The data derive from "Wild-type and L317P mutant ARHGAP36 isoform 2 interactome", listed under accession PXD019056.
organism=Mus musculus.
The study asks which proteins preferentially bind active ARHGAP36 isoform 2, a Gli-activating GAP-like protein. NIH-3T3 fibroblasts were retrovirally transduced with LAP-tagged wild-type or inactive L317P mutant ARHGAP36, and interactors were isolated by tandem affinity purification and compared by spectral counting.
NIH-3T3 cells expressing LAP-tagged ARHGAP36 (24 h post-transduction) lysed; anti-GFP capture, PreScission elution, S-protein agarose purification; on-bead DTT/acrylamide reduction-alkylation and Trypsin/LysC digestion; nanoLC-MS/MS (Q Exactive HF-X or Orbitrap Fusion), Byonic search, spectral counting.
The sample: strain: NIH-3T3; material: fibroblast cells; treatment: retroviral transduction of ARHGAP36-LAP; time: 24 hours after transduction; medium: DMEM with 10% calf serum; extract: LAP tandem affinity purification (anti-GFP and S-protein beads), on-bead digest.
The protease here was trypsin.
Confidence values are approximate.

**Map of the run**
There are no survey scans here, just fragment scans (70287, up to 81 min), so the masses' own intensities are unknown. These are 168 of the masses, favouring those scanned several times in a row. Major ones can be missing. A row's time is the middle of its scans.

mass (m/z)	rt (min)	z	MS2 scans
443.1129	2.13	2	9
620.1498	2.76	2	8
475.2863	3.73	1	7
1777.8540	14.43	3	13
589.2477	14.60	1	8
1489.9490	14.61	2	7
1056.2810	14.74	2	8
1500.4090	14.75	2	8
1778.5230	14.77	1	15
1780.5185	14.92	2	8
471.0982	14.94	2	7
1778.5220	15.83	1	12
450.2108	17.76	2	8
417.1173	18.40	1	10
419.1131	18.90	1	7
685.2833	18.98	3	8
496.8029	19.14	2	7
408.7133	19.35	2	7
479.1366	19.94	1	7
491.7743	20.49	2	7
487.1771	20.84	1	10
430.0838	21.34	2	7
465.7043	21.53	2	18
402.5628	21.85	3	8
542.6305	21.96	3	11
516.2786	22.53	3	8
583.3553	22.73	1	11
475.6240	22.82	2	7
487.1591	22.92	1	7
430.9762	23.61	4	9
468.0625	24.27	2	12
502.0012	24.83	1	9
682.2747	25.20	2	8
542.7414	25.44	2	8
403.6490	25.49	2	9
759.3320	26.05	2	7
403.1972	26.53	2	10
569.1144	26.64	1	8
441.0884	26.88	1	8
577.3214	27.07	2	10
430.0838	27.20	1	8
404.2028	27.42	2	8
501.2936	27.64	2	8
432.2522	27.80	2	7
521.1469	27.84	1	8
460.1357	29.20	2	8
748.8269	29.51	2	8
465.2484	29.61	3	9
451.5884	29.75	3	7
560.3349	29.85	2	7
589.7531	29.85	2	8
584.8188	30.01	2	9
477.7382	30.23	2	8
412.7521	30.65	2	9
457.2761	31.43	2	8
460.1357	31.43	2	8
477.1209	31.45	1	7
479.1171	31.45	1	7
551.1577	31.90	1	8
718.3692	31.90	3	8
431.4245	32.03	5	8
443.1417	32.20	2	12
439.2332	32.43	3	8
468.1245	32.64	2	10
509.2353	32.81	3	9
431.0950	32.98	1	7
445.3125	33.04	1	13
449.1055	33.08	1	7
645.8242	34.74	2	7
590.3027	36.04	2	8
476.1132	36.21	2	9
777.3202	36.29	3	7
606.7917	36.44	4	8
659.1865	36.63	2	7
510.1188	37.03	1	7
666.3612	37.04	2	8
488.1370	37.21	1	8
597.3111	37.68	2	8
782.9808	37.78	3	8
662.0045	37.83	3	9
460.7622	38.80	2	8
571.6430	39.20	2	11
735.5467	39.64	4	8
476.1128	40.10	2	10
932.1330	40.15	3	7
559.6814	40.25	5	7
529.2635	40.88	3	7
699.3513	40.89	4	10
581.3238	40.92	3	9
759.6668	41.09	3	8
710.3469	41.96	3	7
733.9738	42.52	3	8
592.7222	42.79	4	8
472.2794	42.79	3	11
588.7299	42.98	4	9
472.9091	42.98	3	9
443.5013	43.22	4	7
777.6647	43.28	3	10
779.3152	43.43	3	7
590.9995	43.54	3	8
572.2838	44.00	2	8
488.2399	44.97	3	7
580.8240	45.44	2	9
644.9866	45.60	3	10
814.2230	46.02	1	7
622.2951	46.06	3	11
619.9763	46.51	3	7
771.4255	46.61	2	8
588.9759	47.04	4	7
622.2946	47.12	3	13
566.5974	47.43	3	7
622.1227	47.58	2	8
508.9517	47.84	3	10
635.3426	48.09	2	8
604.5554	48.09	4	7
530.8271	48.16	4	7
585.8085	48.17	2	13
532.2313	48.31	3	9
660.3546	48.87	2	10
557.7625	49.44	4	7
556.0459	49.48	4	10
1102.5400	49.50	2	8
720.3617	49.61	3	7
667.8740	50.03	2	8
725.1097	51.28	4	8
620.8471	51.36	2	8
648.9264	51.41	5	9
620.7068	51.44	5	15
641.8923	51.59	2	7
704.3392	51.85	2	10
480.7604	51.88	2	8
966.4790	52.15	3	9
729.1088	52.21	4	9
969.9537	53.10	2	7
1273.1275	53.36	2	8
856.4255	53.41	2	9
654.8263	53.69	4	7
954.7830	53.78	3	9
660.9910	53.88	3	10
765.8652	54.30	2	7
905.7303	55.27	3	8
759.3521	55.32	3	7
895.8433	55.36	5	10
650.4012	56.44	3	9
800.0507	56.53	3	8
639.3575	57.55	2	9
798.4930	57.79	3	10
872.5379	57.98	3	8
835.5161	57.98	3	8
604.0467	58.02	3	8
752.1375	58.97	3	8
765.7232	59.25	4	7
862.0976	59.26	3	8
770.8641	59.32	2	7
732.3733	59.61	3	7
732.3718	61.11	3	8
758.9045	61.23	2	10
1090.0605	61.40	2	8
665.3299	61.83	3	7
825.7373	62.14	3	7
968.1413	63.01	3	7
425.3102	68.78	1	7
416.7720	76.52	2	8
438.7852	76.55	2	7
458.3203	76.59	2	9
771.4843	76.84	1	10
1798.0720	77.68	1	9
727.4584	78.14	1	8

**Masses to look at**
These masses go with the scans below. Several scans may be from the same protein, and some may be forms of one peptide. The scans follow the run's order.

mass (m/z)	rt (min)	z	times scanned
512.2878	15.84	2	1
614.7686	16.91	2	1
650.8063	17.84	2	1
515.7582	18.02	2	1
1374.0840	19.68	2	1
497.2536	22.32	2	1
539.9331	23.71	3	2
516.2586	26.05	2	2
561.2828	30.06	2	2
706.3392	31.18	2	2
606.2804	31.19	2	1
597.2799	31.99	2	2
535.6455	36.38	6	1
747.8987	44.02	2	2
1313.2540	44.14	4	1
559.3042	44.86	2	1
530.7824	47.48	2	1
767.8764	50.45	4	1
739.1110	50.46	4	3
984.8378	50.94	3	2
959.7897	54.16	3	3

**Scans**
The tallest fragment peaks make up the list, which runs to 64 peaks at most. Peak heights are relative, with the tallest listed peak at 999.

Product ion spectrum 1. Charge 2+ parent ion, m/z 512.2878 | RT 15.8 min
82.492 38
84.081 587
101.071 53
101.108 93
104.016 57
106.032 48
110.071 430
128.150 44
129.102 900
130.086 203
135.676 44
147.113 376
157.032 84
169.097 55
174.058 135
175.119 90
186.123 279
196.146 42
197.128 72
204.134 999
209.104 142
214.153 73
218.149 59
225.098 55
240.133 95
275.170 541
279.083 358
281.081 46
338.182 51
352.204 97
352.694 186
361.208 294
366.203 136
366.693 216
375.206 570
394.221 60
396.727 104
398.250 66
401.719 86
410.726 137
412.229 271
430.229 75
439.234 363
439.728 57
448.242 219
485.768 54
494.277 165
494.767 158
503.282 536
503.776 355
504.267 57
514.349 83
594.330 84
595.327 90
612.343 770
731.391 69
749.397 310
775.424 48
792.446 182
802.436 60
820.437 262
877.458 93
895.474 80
First choice: QIRVDHAGK
Estimated confidence: very high, 99%
Could also be: none
Source protein: RNA-binding protein 3 (Rbm3, O89086)
Interpreted peaks: 84.081 is immonium K-NH3, 101.071 is a1, 101.108 is immonium K, 110.071 is immonium H, 129.102 is y1-H2O, 130.086 is y1-NH3, 147.113 is y1, 186.123 is y2-H2O, 204.134 is y2, 209.104 is internal HA, 214.153 is a2, 275.170 is y3, 366.203 is b6-H2O^2, 366.693 is b6-NH3^2, 375.206 is b6^2, 394.221 is y4-H2O, 398.250 is b3, 401.719 is b7-H2O^2, 410.726 is b7^2, 412.229 is y4, 430.229 is b8-H2O^2, 439.234 is b8^2, 503.282 is precursor-H2O^2, 503.776 is precursor-NH3^2, 594.330 is b5-H2O, 612.343 is b5, 731.391 is b6-H2O, 749.397 is b6, 792.446 is a7, 802.436 is b7-H2O, 820.437 is b7, 877.458 is b8

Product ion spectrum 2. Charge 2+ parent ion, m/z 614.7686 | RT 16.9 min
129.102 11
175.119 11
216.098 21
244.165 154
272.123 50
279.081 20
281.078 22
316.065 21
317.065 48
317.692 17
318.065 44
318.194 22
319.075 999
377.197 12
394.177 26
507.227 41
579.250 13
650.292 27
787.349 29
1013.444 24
First choice: TNPEHASDAMR
Estimated confidence: high, 90%
Could also be: none
Source protein: RNA-binding protein 3 (Rbm3, O89086)
Interpreted peaks: 175.119 is y1, 216.098 is b2, 377.197 is y3, 394.177 is y7^2, 507.227 is y9^2, 579.250 is b5, 650.292 is b6, 787.349 is y7, 1013.444 is y9

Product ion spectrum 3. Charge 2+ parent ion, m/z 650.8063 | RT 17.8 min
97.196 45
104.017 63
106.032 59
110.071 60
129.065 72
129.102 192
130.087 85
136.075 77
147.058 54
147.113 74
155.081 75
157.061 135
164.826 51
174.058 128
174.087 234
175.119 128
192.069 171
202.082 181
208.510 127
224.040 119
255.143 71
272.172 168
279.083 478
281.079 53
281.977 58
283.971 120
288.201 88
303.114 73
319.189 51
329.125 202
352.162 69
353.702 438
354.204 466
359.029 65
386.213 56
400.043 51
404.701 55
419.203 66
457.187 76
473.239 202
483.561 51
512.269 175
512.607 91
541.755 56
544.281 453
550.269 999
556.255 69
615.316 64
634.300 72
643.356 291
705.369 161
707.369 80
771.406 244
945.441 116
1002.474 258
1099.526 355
First choice: NSPGC[+71.0371]QVASNPR
Estimated confidence: very high, 99%
Could also be: none
Source protein: 5'-3' exoribonuclease 2 (Xrn2, Q9DBR1)
Interpreted peaks: 155.081 is internal PG, 174.087 is a2, 175.119 is y1, 202.082 is b2, 255.143 is y2-NH3, 272.172 is y2, 329.125 is internal PGC[+71.0371], 386.213 is y3, 457.187 is internal PGC[+71.0371]Q, 473.239 is y4, 541.755 is y10-NH3^2, 544.281 is y5, 550.269 is y10^2, 556.255 is internal PGC[+71.0371]QV, 643.356 is y6, 771.406 is y7, 945.441 is y8, 1002.474 is y9, 1099.526 is y10

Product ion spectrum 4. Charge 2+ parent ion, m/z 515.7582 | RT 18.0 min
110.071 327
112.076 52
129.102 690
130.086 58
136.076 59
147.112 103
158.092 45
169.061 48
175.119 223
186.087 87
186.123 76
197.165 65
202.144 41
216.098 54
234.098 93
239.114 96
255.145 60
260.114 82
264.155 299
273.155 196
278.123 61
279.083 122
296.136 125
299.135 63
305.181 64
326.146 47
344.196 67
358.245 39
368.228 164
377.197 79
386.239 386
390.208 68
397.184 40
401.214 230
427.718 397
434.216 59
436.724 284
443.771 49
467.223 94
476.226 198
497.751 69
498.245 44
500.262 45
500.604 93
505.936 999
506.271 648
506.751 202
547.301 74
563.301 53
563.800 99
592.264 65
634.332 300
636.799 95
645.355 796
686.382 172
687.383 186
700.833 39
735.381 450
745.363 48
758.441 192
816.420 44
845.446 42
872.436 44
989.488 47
First choice: GTHTSLMQR
Estimated confidence: very high, 99%
Could also be: none
Source protein: E3 ubiquitin-protein ligase UBR5 (Ubr5, Q80TP3)
Interpreted peaks: 110.071 is immonium H, 158.092 is y1-NH3, 175.119 is y1, 278.123 is b3-H2O, 296.136 is b3, 326.146 is internal HTS, 397.184 is b4, 427.718 is y7-H2O^2, 434.216 is y3, 436.724 is y7^2, 506.751 is precursor-H2O^2, 547.301 is y4, 634.332 is y5, 735.381 is y6, 872.436 is y7
Apparently also in the isolation window: SGKLPSGVSAK (2+), giving 147.112 is y1, 273.155 is b3, 305.181 is y3, 386.239 is b4, 645.355 is y7, 758.441 is y8

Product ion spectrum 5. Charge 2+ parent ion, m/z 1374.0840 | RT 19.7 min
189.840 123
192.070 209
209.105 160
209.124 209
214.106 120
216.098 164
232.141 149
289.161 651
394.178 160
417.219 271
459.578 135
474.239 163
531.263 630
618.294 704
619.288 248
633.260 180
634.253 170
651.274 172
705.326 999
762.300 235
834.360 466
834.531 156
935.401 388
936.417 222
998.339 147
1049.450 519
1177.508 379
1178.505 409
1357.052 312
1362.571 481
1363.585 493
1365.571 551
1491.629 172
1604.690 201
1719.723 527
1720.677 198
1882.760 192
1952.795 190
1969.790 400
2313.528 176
First choice: QSSYGQQSYNNQGQQNTESSGGQGGR
Estimated confidence: very high, 99%
Could also be: none
Source protein: TAF15 RNA polymerase II, TATA box binding protein (TBP)-associated factor (Taf15, Q8BQ46)
Interpreted peaks: 216.098 is b2, 232.141 is y2, 289.161 is y3, 417.219 is y4, 474.239 is y5, 531.263 is y6, 618.294 is y7, 633.260 is b6-H2O, 634.253 is b6-NH3, 651.274 is b6, 705.326 is y8, 762.300 is b7-NH3, 834.360 is y9, 935.401 is y10, 1049.450 is y11, 1177.508 is y12, 1178.505 is y12 isotope, 1365.571 is precursor-NH3^2, 1604.690 is y16

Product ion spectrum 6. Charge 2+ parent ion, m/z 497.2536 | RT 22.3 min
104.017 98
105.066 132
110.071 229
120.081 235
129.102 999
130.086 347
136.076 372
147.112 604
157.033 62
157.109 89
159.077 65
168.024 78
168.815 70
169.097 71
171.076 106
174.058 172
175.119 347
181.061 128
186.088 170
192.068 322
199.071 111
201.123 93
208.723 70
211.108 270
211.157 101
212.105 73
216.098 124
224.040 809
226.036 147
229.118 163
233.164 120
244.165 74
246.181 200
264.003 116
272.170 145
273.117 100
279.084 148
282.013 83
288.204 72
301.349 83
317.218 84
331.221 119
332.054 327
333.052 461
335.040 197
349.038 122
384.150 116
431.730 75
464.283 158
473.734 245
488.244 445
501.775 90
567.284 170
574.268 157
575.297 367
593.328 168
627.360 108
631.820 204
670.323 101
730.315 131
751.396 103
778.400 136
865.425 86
First choice: QSGQEFAVK
Estimated confidence: very high, 99%
Could also be: none
Source protein: Ribosomal protein S6 kinase alpha-4 (Rps6ka4, Q9Z2B9)
Interpreted peaks: 120.081 is immonium F, 129.102 is y1-H2O, 130.086 is y1-NH3, 147.112 is y1, 199.071 is b2-NH3, 216.098 is b2, 246.181 is y2, 273.117 is b3, 317.218 is y3, 384.150 is b4-NH3, 464.283 is y4, 488.244 is precursor-H2O^2, 593.328 is y5, 730.315 is b7-H2O, 778.400 is y7, 865.425 is y8

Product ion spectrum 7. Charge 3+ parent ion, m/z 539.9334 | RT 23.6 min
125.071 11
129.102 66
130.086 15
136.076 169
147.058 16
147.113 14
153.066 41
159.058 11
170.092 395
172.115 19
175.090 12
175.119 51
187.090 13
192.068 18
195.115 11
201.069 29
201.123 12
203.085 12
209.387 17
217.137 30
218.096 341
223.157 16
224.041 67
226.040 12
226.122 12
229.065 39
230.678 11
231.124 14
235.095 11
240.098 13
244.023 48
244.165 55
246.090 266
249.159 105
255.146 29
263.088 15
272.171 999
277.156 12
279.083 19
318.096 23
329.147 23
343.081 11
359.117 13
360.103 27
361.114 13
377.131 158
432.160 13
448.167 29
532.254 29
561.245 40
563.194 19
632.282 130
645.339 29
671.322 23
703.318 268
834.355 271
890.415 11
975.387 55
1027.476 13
First choice: YIADKHNMLGGC[+71.0371]PK
Estimated confidence: high, 90%
Could also be: none
Source protein: Glutathione S-transferase class-mu 26 kDa isozyme (P08515, Schistosoma japonicum)
Interpreted peaks: 129.102 is y1-H2O, 130.086 is y1-NH3, 136.076 is immonium Y, 147.113 is y1, 244.165 is y2, 249.159 is a2, 277.156 is b2, 532.254 is y5, 645.339 is y6, 671.322 is y12^2, 890.415 is y8, 1027.476 is y9
Apparently also in the isolation window: NMMAAC[+71.0371]DPR (2+), giving 175.119 is y1, 246.090 is b2, 272.171 is y2, 377.131 is b3, 448.167 is b4, 561.245 is y4, 632.282 is y5, 703.318 is y6, 834.355 is y7

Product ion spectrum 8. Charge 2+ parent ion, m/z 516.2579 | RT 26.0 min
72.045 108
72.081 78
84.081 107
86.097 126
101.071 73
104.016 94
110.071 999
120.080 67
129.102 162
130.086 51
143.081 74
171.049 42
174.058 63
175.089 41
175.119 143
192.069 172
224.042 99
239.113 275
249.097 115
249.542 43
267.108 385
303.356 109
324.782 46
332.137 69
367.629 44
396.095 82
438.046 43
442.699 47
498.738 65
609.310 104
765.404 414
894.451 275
First choice: HEGVFIC[+71.0371]R
Estimated confidence: high, 95%
Could also be: none
Source protein: rRNA 2'-O-methyltransferase fibrillarin (Fbl, P35550)
Interpreted peaks: 72.081 is immonium V, 86.097 is immonium L/I, 110.071 is immonium H, 120.080 is immonium F, 175.119 is y1, 239.113 is a2, 249.097 is b2-H2O, 267.108 is b2, 332.137 is y2-NH3, 609.310 is y4, 765.404 is y6, 894.451 is y7

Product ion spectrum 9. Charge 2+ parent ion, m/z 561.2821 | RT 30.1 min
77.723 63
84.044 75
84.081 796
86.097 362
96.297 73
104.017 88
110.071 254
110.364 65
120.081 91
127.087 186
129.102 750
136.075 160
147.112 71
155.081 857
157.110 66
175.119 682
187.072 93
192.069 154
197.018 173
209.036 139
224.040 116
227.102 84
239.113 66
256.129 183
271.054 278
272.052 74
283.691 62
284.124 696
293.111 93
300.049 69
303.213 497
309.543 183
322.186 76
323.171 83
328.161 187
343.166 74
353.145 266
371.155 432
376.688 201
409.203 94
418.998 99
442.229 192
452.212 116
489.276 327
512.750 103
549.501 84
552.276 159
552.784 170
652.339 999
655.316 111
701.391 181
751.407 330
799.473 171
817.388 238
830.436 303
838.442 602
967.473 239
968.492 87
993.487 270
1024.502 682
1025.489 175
First choice: PGESVYGEKR
Estimated confidence: very high, 99%
Could also be: none
Source protein: rRNA 2'-O-methyltransferase fibrillarin (Fbl, P35550)
Interpreted peaks: 84.044 is immonium E-H2O, 84.081 is immonium K-NH3, 127.087 is a2, 136.075 is immonium Y, 155.081 is b2, 175.119 is y1, 187.072 is internal GE, 256.129 is a3, 284.124 is b3, 303.213 is y2, 353.145 is b4-H2O, 371.155 is b4, 452.212 is b5-H2O, 489.276 is y4, 512.750 is y9^2, 552.276 is precursor-H2O^2, 652.339 is y5, 751.407 is y6, 838.442 is y7, 967.473 is y8, 1024.502 is y9

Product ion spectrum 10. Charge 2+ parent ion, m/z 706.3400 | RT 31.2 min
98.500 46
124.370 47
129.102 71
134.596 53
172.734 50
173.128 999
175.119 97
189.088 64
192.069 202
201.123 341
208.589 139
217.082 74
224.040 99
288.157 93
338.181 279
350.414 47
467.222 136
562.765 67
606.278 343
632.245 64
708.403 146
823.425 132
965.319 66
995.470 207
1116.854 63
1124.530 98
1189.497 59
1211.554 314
First choice: SISEGDDKIEYR
Estimated confidence: very high, 99%
Could also be: none
Source protein: rRNA 2'-O-methyltransferase fibrillarin (Fbl, P35550)
Interpreted peaks: 173.128 is a2, 175.119 is y1, 189.088 is internal SE-CO, 201.123 is b2, 217.082 is internal SE, 288.157 is b3, 338.181 is y2, 467.222 is y3, 562.765 is y9^2, 606.278 is y10^2, 708.403 is y5, 823.425 is y6, 995.470 is y8, 1124.530 is y9, 1211.554 is y10

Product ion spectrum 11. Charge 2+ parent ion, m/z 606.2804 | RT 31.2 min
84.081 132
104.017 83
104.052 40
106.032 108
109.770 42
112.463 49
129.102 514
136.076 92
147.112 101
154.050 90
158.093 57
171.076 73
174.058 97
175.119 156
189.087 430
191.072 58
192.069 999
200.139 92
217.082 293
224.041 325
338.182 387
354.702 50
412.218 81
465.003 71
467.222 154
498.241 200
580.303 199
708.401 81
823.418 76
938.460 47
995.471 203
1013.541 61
Compared with scan 10, this peptide measures about 200.12 Da lighter. The peaks in common include scan 10's y1, y2, y3, y5, y6 and y8.
First choice: SEGDDKIEYR
Estimated confidence: very high, 99%
Could also be: none
Source protein: rRNA 2'-O-methyltransferase fibrillarin (Fbl, P35550)
Interpreted peaks: 84.081 is immonium K-NH3, 136.076 is immonium Y, 158.093 is y1-NH3, 175.119 is y1, 189.087 is a2, 217.082 is b2, 338.182 is y2, 354.702 is y5^2, 412.218 is y6^2, 467.222 is y3, 498.241 is y8^2, 580.303 is y4, 708.401 is y5, 823.418 is y6, 938.460 is y7, 995.471 is y8

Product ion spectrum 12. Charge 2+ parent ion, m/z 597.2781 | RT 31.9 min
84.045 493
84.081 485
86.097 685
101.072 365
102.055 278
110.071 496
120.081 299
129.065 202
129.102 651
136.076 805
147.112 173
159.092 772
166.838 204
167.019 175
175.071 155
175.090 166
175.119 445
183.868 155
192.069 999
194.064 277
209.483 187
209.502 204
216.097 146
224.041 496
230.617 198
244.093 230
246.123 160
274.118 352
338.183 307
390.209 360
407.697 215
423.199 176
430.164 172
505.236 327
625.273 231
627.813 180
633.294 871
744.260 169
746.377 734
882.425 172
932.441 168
First choice: SSSWLQDGSAR
Estimated confidence: very high, 99%
Could also be: none
Source protein: Ribosomal protein S6 kinase alpha-4 (Rps6ka4, Q9Z2B9)
Interpreted peaks: 84.045 is immonium Q-NH3, 86.097 is immonium L/I, 101.072 is immonium Q, 159.092 is immonium W, 175.071 is b2, 175.119 is y1, 216.097 is internal GSA, 244.093 is b3-H2O, 390.209 is y4, 505.236 is y5, 633.294 is y6, 746.377 is y7

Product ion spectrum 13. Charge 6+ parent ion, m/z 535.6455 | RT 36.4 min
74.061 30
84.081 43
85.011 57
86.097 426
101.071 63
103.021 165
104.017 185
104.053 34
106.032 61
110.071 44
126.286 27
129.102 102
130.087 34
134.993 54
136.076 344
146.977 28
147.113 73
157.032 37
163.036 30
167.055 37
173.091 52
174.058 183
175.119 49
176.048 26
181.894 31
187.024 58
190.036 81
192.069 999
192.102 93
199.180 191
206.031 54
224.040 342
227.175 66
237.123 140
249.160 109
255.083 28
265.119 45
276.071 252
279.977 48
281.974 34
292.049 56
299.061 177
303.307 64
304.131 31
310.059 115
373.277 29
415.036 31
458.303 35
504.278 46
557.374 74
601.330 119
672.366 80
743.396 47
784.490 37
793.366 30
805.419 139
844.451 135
First choice: unassigned

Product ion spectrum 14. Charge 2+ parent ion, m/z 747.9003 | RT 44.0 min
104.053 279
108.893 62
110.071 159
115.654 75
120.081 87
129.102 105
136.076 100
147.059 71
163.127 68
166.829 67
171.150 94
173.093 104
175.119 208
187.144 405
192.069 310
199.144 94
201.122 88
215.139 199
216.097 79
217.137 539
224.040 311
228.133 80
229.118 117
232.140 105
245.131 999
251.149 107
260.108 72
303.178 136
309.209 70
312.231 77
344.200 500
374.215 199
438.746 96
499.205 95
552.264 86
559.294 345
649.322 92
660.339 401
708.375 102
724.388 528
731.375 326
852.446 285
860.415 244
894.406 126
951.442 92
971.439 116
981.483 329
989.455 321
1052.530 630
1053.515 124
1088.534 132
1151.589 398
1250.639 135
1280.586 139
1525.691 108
First choice: MLVVAEQPLHAMR
Estimated confidence: very high, 99%
Could also be: none
Source protein: E3 ubiquitin-protein ligase UBR5 (Ubr5, Q80TP3)
Interpreted peaks: 104.053 is immonium M, 110.071 is immonium H, 171.150 is internal VV-CO, 175.119 is y1, 199.144 is internal VV, 217.137 is a2, 245.131 is b2, 251.149 is internal LH, 344.200 is b3, 724.388 is y6, 852.446 is y7, 981.483 is y8, 1052.530 is y9, 1151.589 is y10

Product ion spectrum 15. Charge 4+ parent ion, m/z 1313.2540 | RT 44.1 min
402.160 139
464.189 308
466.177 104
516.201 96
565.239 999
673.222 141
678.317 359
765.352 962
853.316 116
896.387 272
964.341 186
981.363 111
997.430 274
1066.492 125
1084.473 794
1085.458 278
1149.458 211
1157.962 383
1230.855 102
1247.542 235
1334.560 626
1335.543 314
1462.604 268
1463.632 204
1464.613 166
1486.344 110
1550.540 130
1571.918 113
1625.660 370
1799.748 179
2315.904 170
First choice: unassigned

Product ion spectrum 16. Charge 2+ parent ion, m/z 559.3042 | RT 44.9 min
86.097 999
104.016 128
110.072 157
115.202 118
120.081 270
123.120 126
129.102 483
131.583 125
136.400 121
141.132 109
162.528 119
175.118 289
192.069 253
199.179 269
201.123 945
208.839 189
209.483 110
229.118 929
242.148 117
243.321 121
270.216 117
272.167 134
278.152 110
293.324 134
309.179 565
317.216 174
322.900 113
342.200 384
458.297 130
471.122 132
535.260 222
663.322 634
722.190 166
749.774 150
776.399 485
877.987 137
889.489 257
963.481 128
First choice: DLLIQQTMR
Estimated confidence: very high, 99%
Could also be: none
Source protein: E3 ubiquitin-protein ligase UBR5 (Ubr5, Q80TP3)
Interpreted peaks: 86.097 is immonium L/I, 175.118 is y1, 201.123 is a2, 229.118 is b2, 242.148 is internal IQ, 342.200 is b3, 535.260 is y4, 663.322 is y5, 776.399 is y6, 889.489 is y7

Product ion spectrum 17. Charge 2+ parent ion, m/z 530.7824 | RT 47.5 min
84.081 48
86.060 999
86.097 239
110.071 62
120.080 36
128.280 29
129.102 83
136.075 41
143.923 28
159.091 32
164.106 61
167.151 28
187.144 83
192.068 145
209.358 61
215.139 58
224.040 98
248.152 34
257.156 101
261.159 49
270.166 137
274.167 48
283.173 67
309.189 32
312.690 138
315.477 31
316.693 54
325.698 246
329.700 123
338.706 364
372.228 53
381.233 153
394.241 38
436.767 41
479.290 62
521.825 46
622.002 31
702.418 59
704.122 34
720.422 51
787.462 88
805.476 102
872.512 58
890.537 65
First choice: none found

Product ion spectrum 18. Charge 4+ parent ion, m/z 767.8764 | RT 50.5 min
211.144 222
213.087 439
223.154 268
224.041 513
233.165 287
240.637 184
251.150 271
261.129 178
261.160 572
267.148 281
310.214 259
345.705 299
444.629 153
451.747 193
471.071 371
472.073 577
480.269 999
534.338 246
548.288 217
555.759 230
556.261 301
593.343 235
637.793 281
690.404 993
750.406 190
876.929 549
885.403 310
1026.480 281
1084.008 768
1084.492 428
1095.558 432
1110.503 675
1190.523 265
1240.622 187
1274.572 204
First choice: [-17.0265]-QLSIDTRPFRPASEGNPSDDPDPLPAHR
Estimated confidence: low, 60%
Could also be: another sequence or form [low, 40%]
Source protein: E3 ubiquitin-protein ligase UBR5 (Ubr5, Q80TP3), if the peptide is right
Interpreted peaks: 240.637 is y4^2, 345.705 is y6^2, 451.747 is y8^2, 480.269 is y4, 593.343 is y5, 690.404 is y6, 876.929 is b16^2, 1026.480 is b19^2, 1084.008 is b20^2

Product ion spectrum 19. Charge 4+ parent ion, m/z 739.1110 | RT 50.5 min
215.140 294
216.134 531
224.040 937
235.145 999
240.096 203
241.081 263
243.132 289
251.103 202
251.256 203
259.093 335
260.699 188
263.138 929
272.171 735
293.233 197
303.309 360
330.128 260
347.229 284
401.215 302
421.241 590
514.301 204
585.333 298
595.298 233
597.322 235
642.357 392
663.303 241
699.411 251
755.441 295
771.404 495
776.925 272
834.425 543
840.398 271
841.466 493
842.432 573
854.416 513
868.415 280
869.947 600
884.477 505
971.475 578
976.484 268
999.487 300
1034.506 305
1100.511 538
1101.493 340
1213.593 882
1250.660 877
First choice: EGEEQSLLAEEADSSKPGPSAPDVAAQLK
Estimated confidence: low, 60%
Could also be: another sequence or form [low, 40%]
Source protein: E3 ubiquitin-protein ligase UBR5 (Ubr5, Q80TP3), if the peptide is right
Interpreted peaks: 330.128 is internal AEE, 421.241 is y8^2, 776.925 is y16^2, 834.425 is y17^2, 841.466 is y8, 868.415 is b8-H2O, 869.947 is y18^2, 1034.506 is y21^2, 1250.660 is y13
Apparently also in the isolation window: YVLEEAEQLEPR (2+), giving 263.138 is b2, 272.171 is y2, 842.432 is y7, 971.475 is y8, 1100.511 is y9, 1213.593 is y10

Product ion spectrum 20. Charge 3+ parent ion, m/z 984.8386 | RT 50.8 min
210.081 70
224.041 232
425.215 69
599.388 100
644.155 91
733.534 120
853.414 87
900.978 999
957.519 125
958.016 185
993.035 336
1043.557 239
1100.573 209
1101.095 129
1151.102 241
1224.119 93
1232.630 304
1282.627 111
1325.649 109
First choice: GSGTSVYTNTALPPANYQGNNYR[+28.0313]PLLR
Estimated confidence: very low, 30%
Could also be: another sequence or form [moderate, 70%]
Source protein: 5'-3' exoribonuclease 2 (Xrn2, Q9DBR1), if the peptide is right
Interpreted peaks: 900.978 is y15^2, 957.519 is y16^2, 958.016 is y16^2 isotope, 993.035 is y17^2, 1043.557 is y18^2, 1100.573 is y19^2, 1151.102 is y20^2, 1224.119 is y21-NH3^2, 1232.630 is y21^2

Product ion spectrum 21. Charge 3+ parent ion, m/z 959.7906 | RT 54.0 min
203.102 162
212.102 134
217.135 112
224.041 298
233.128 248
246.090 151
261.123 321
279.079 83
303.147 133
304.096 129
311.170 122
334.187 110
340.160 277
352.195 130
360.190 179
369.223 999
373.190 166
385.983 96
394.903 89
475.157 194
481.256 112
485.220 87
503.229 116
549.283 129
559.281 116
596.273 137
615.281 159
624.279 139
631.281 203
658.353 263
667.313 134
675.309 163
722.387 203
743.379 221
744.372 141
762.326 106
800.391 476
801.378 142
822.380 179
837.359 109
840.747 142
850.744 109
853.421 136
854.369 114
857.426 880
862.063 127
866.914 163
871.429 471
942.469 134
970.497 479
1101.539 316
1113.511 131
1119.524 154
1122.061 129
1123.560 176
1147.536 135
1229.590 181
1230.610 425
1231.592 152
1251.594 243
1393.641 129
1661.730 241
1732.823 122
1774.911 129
First choice: MIQNQNAAFQPNQYQMLGGPGGYPPR
Estimated confidence: high, 90%
Could also be: none
Source protein: 5'-3' exoribonuclease 2 (Xrn2, Q9DBR1)
Interpreted peaks: 212.102 is internal GGP, 217.135 is a2, 340.160 is internal QPN, 352.195 is y3-NH3, 369.223 is y3, 373.190 is b3, 615.281 is b5, 631.281 is internal PNQYQ, 743.379 is y7, 800.391 is y8, 854.369 is b8-NH3, 857.426 is y9, 970.497 is y10, 1101.539 is y11, 1229.590 is y12

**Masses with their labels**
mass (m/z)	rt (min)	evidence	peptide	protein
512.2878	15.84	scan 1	QIRVDHAGK	Rbm3
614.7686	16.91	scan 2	TNPEHASDAMR	Rbm3
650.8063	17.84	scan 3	NSPGC[+71.0371]QVASNPR	Xrn2
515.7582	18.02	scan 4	GTHTSLMQR	Ubr5
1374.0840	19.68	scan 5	QSSYGQQSYNNQGQQNTESSGGQGGR	Taf15
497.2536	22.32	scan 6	QSGQEFAVK	Rps6ka4
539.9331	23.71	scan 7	YIADKHNMLGGC[+71.0371]PK	Glutathione S-transferase class-mu 26 kDa isozyme (P08515)
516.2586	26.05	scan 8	HEGVFIC[+71.0371]R	Fbl
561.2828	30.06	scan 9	PGESVYGEKR	Fbl
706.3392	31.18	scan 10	SISEGDDKIEYR	Fbl
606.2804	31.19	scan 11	SEGDDKIEYR	Fbl
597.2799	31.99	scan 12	SSSWLQDGSAR	Rps6ka4
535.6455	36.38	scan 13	unknown	-
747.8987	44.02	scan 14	MLVVAEQPLHAMR	Ubr5
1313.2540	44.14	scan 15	unknown	-
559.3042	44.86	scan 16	DLLIQQTMR	Ubr5
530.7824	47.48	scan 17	unknown	-
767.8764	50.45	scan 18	[-17.0265]-QLSIDTRPFRPASEGNPSDDPDPLPAHR (uncertain)	Ubr5, if the peptide is right
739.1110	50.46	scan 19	EGEEQSLLAEEADSSKPGPSAPDVAAQLK (uncertain)	Ubr5, if the peptide is right
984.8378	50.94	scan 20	GSGTSVYTNTALPPANYQGNNYR[+28.0313]PLLR (only a guess)	Xrn2, if the peptide is right
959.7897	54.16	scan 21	MIQNQNAAFQPNQYQMLGGPGGYPPR	Xrn2

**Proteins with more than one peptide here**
- Scans 1 and 2: 2 peptides of RNA-binding protein 3 (Rbm3, O89086). These scans cover residues 55-65 and 76-84 of its 153 residues.
- Scans 3 and 21: 2 peptides of 5'-3' exoribonuclease 2 (Xrn2, Q9DBR1). These scans cover residues 447-458 and 896-921 of its 951 residues. Scan 20 may belong here too.
- Scans 4, 14 and 16: 3 peptides of E3 ubiquitin-protein ligase UBR5 (Ubr5, Q80TP3). These scans cover residues 2243-2251, 2315-2323 and 2636-2648 of its 2792 residues. Scans 18 and 19 may belong here too.
- Scans 6 and 12: 2 peptides of Ribosomal protein S6 kinase alpha-4 (Rps6ka4, Q9Z2B9). These scans cover residues 432-440 and 670-680 of its 773 residues.
- Scans 8, 9, 10 and 11: 4 peptides of rRNA 2'-O-methyltransferase fibrillarin (Fbl, P35550). These scans cover residues 99-106, 119-128 and 130-141 of its 327 residues.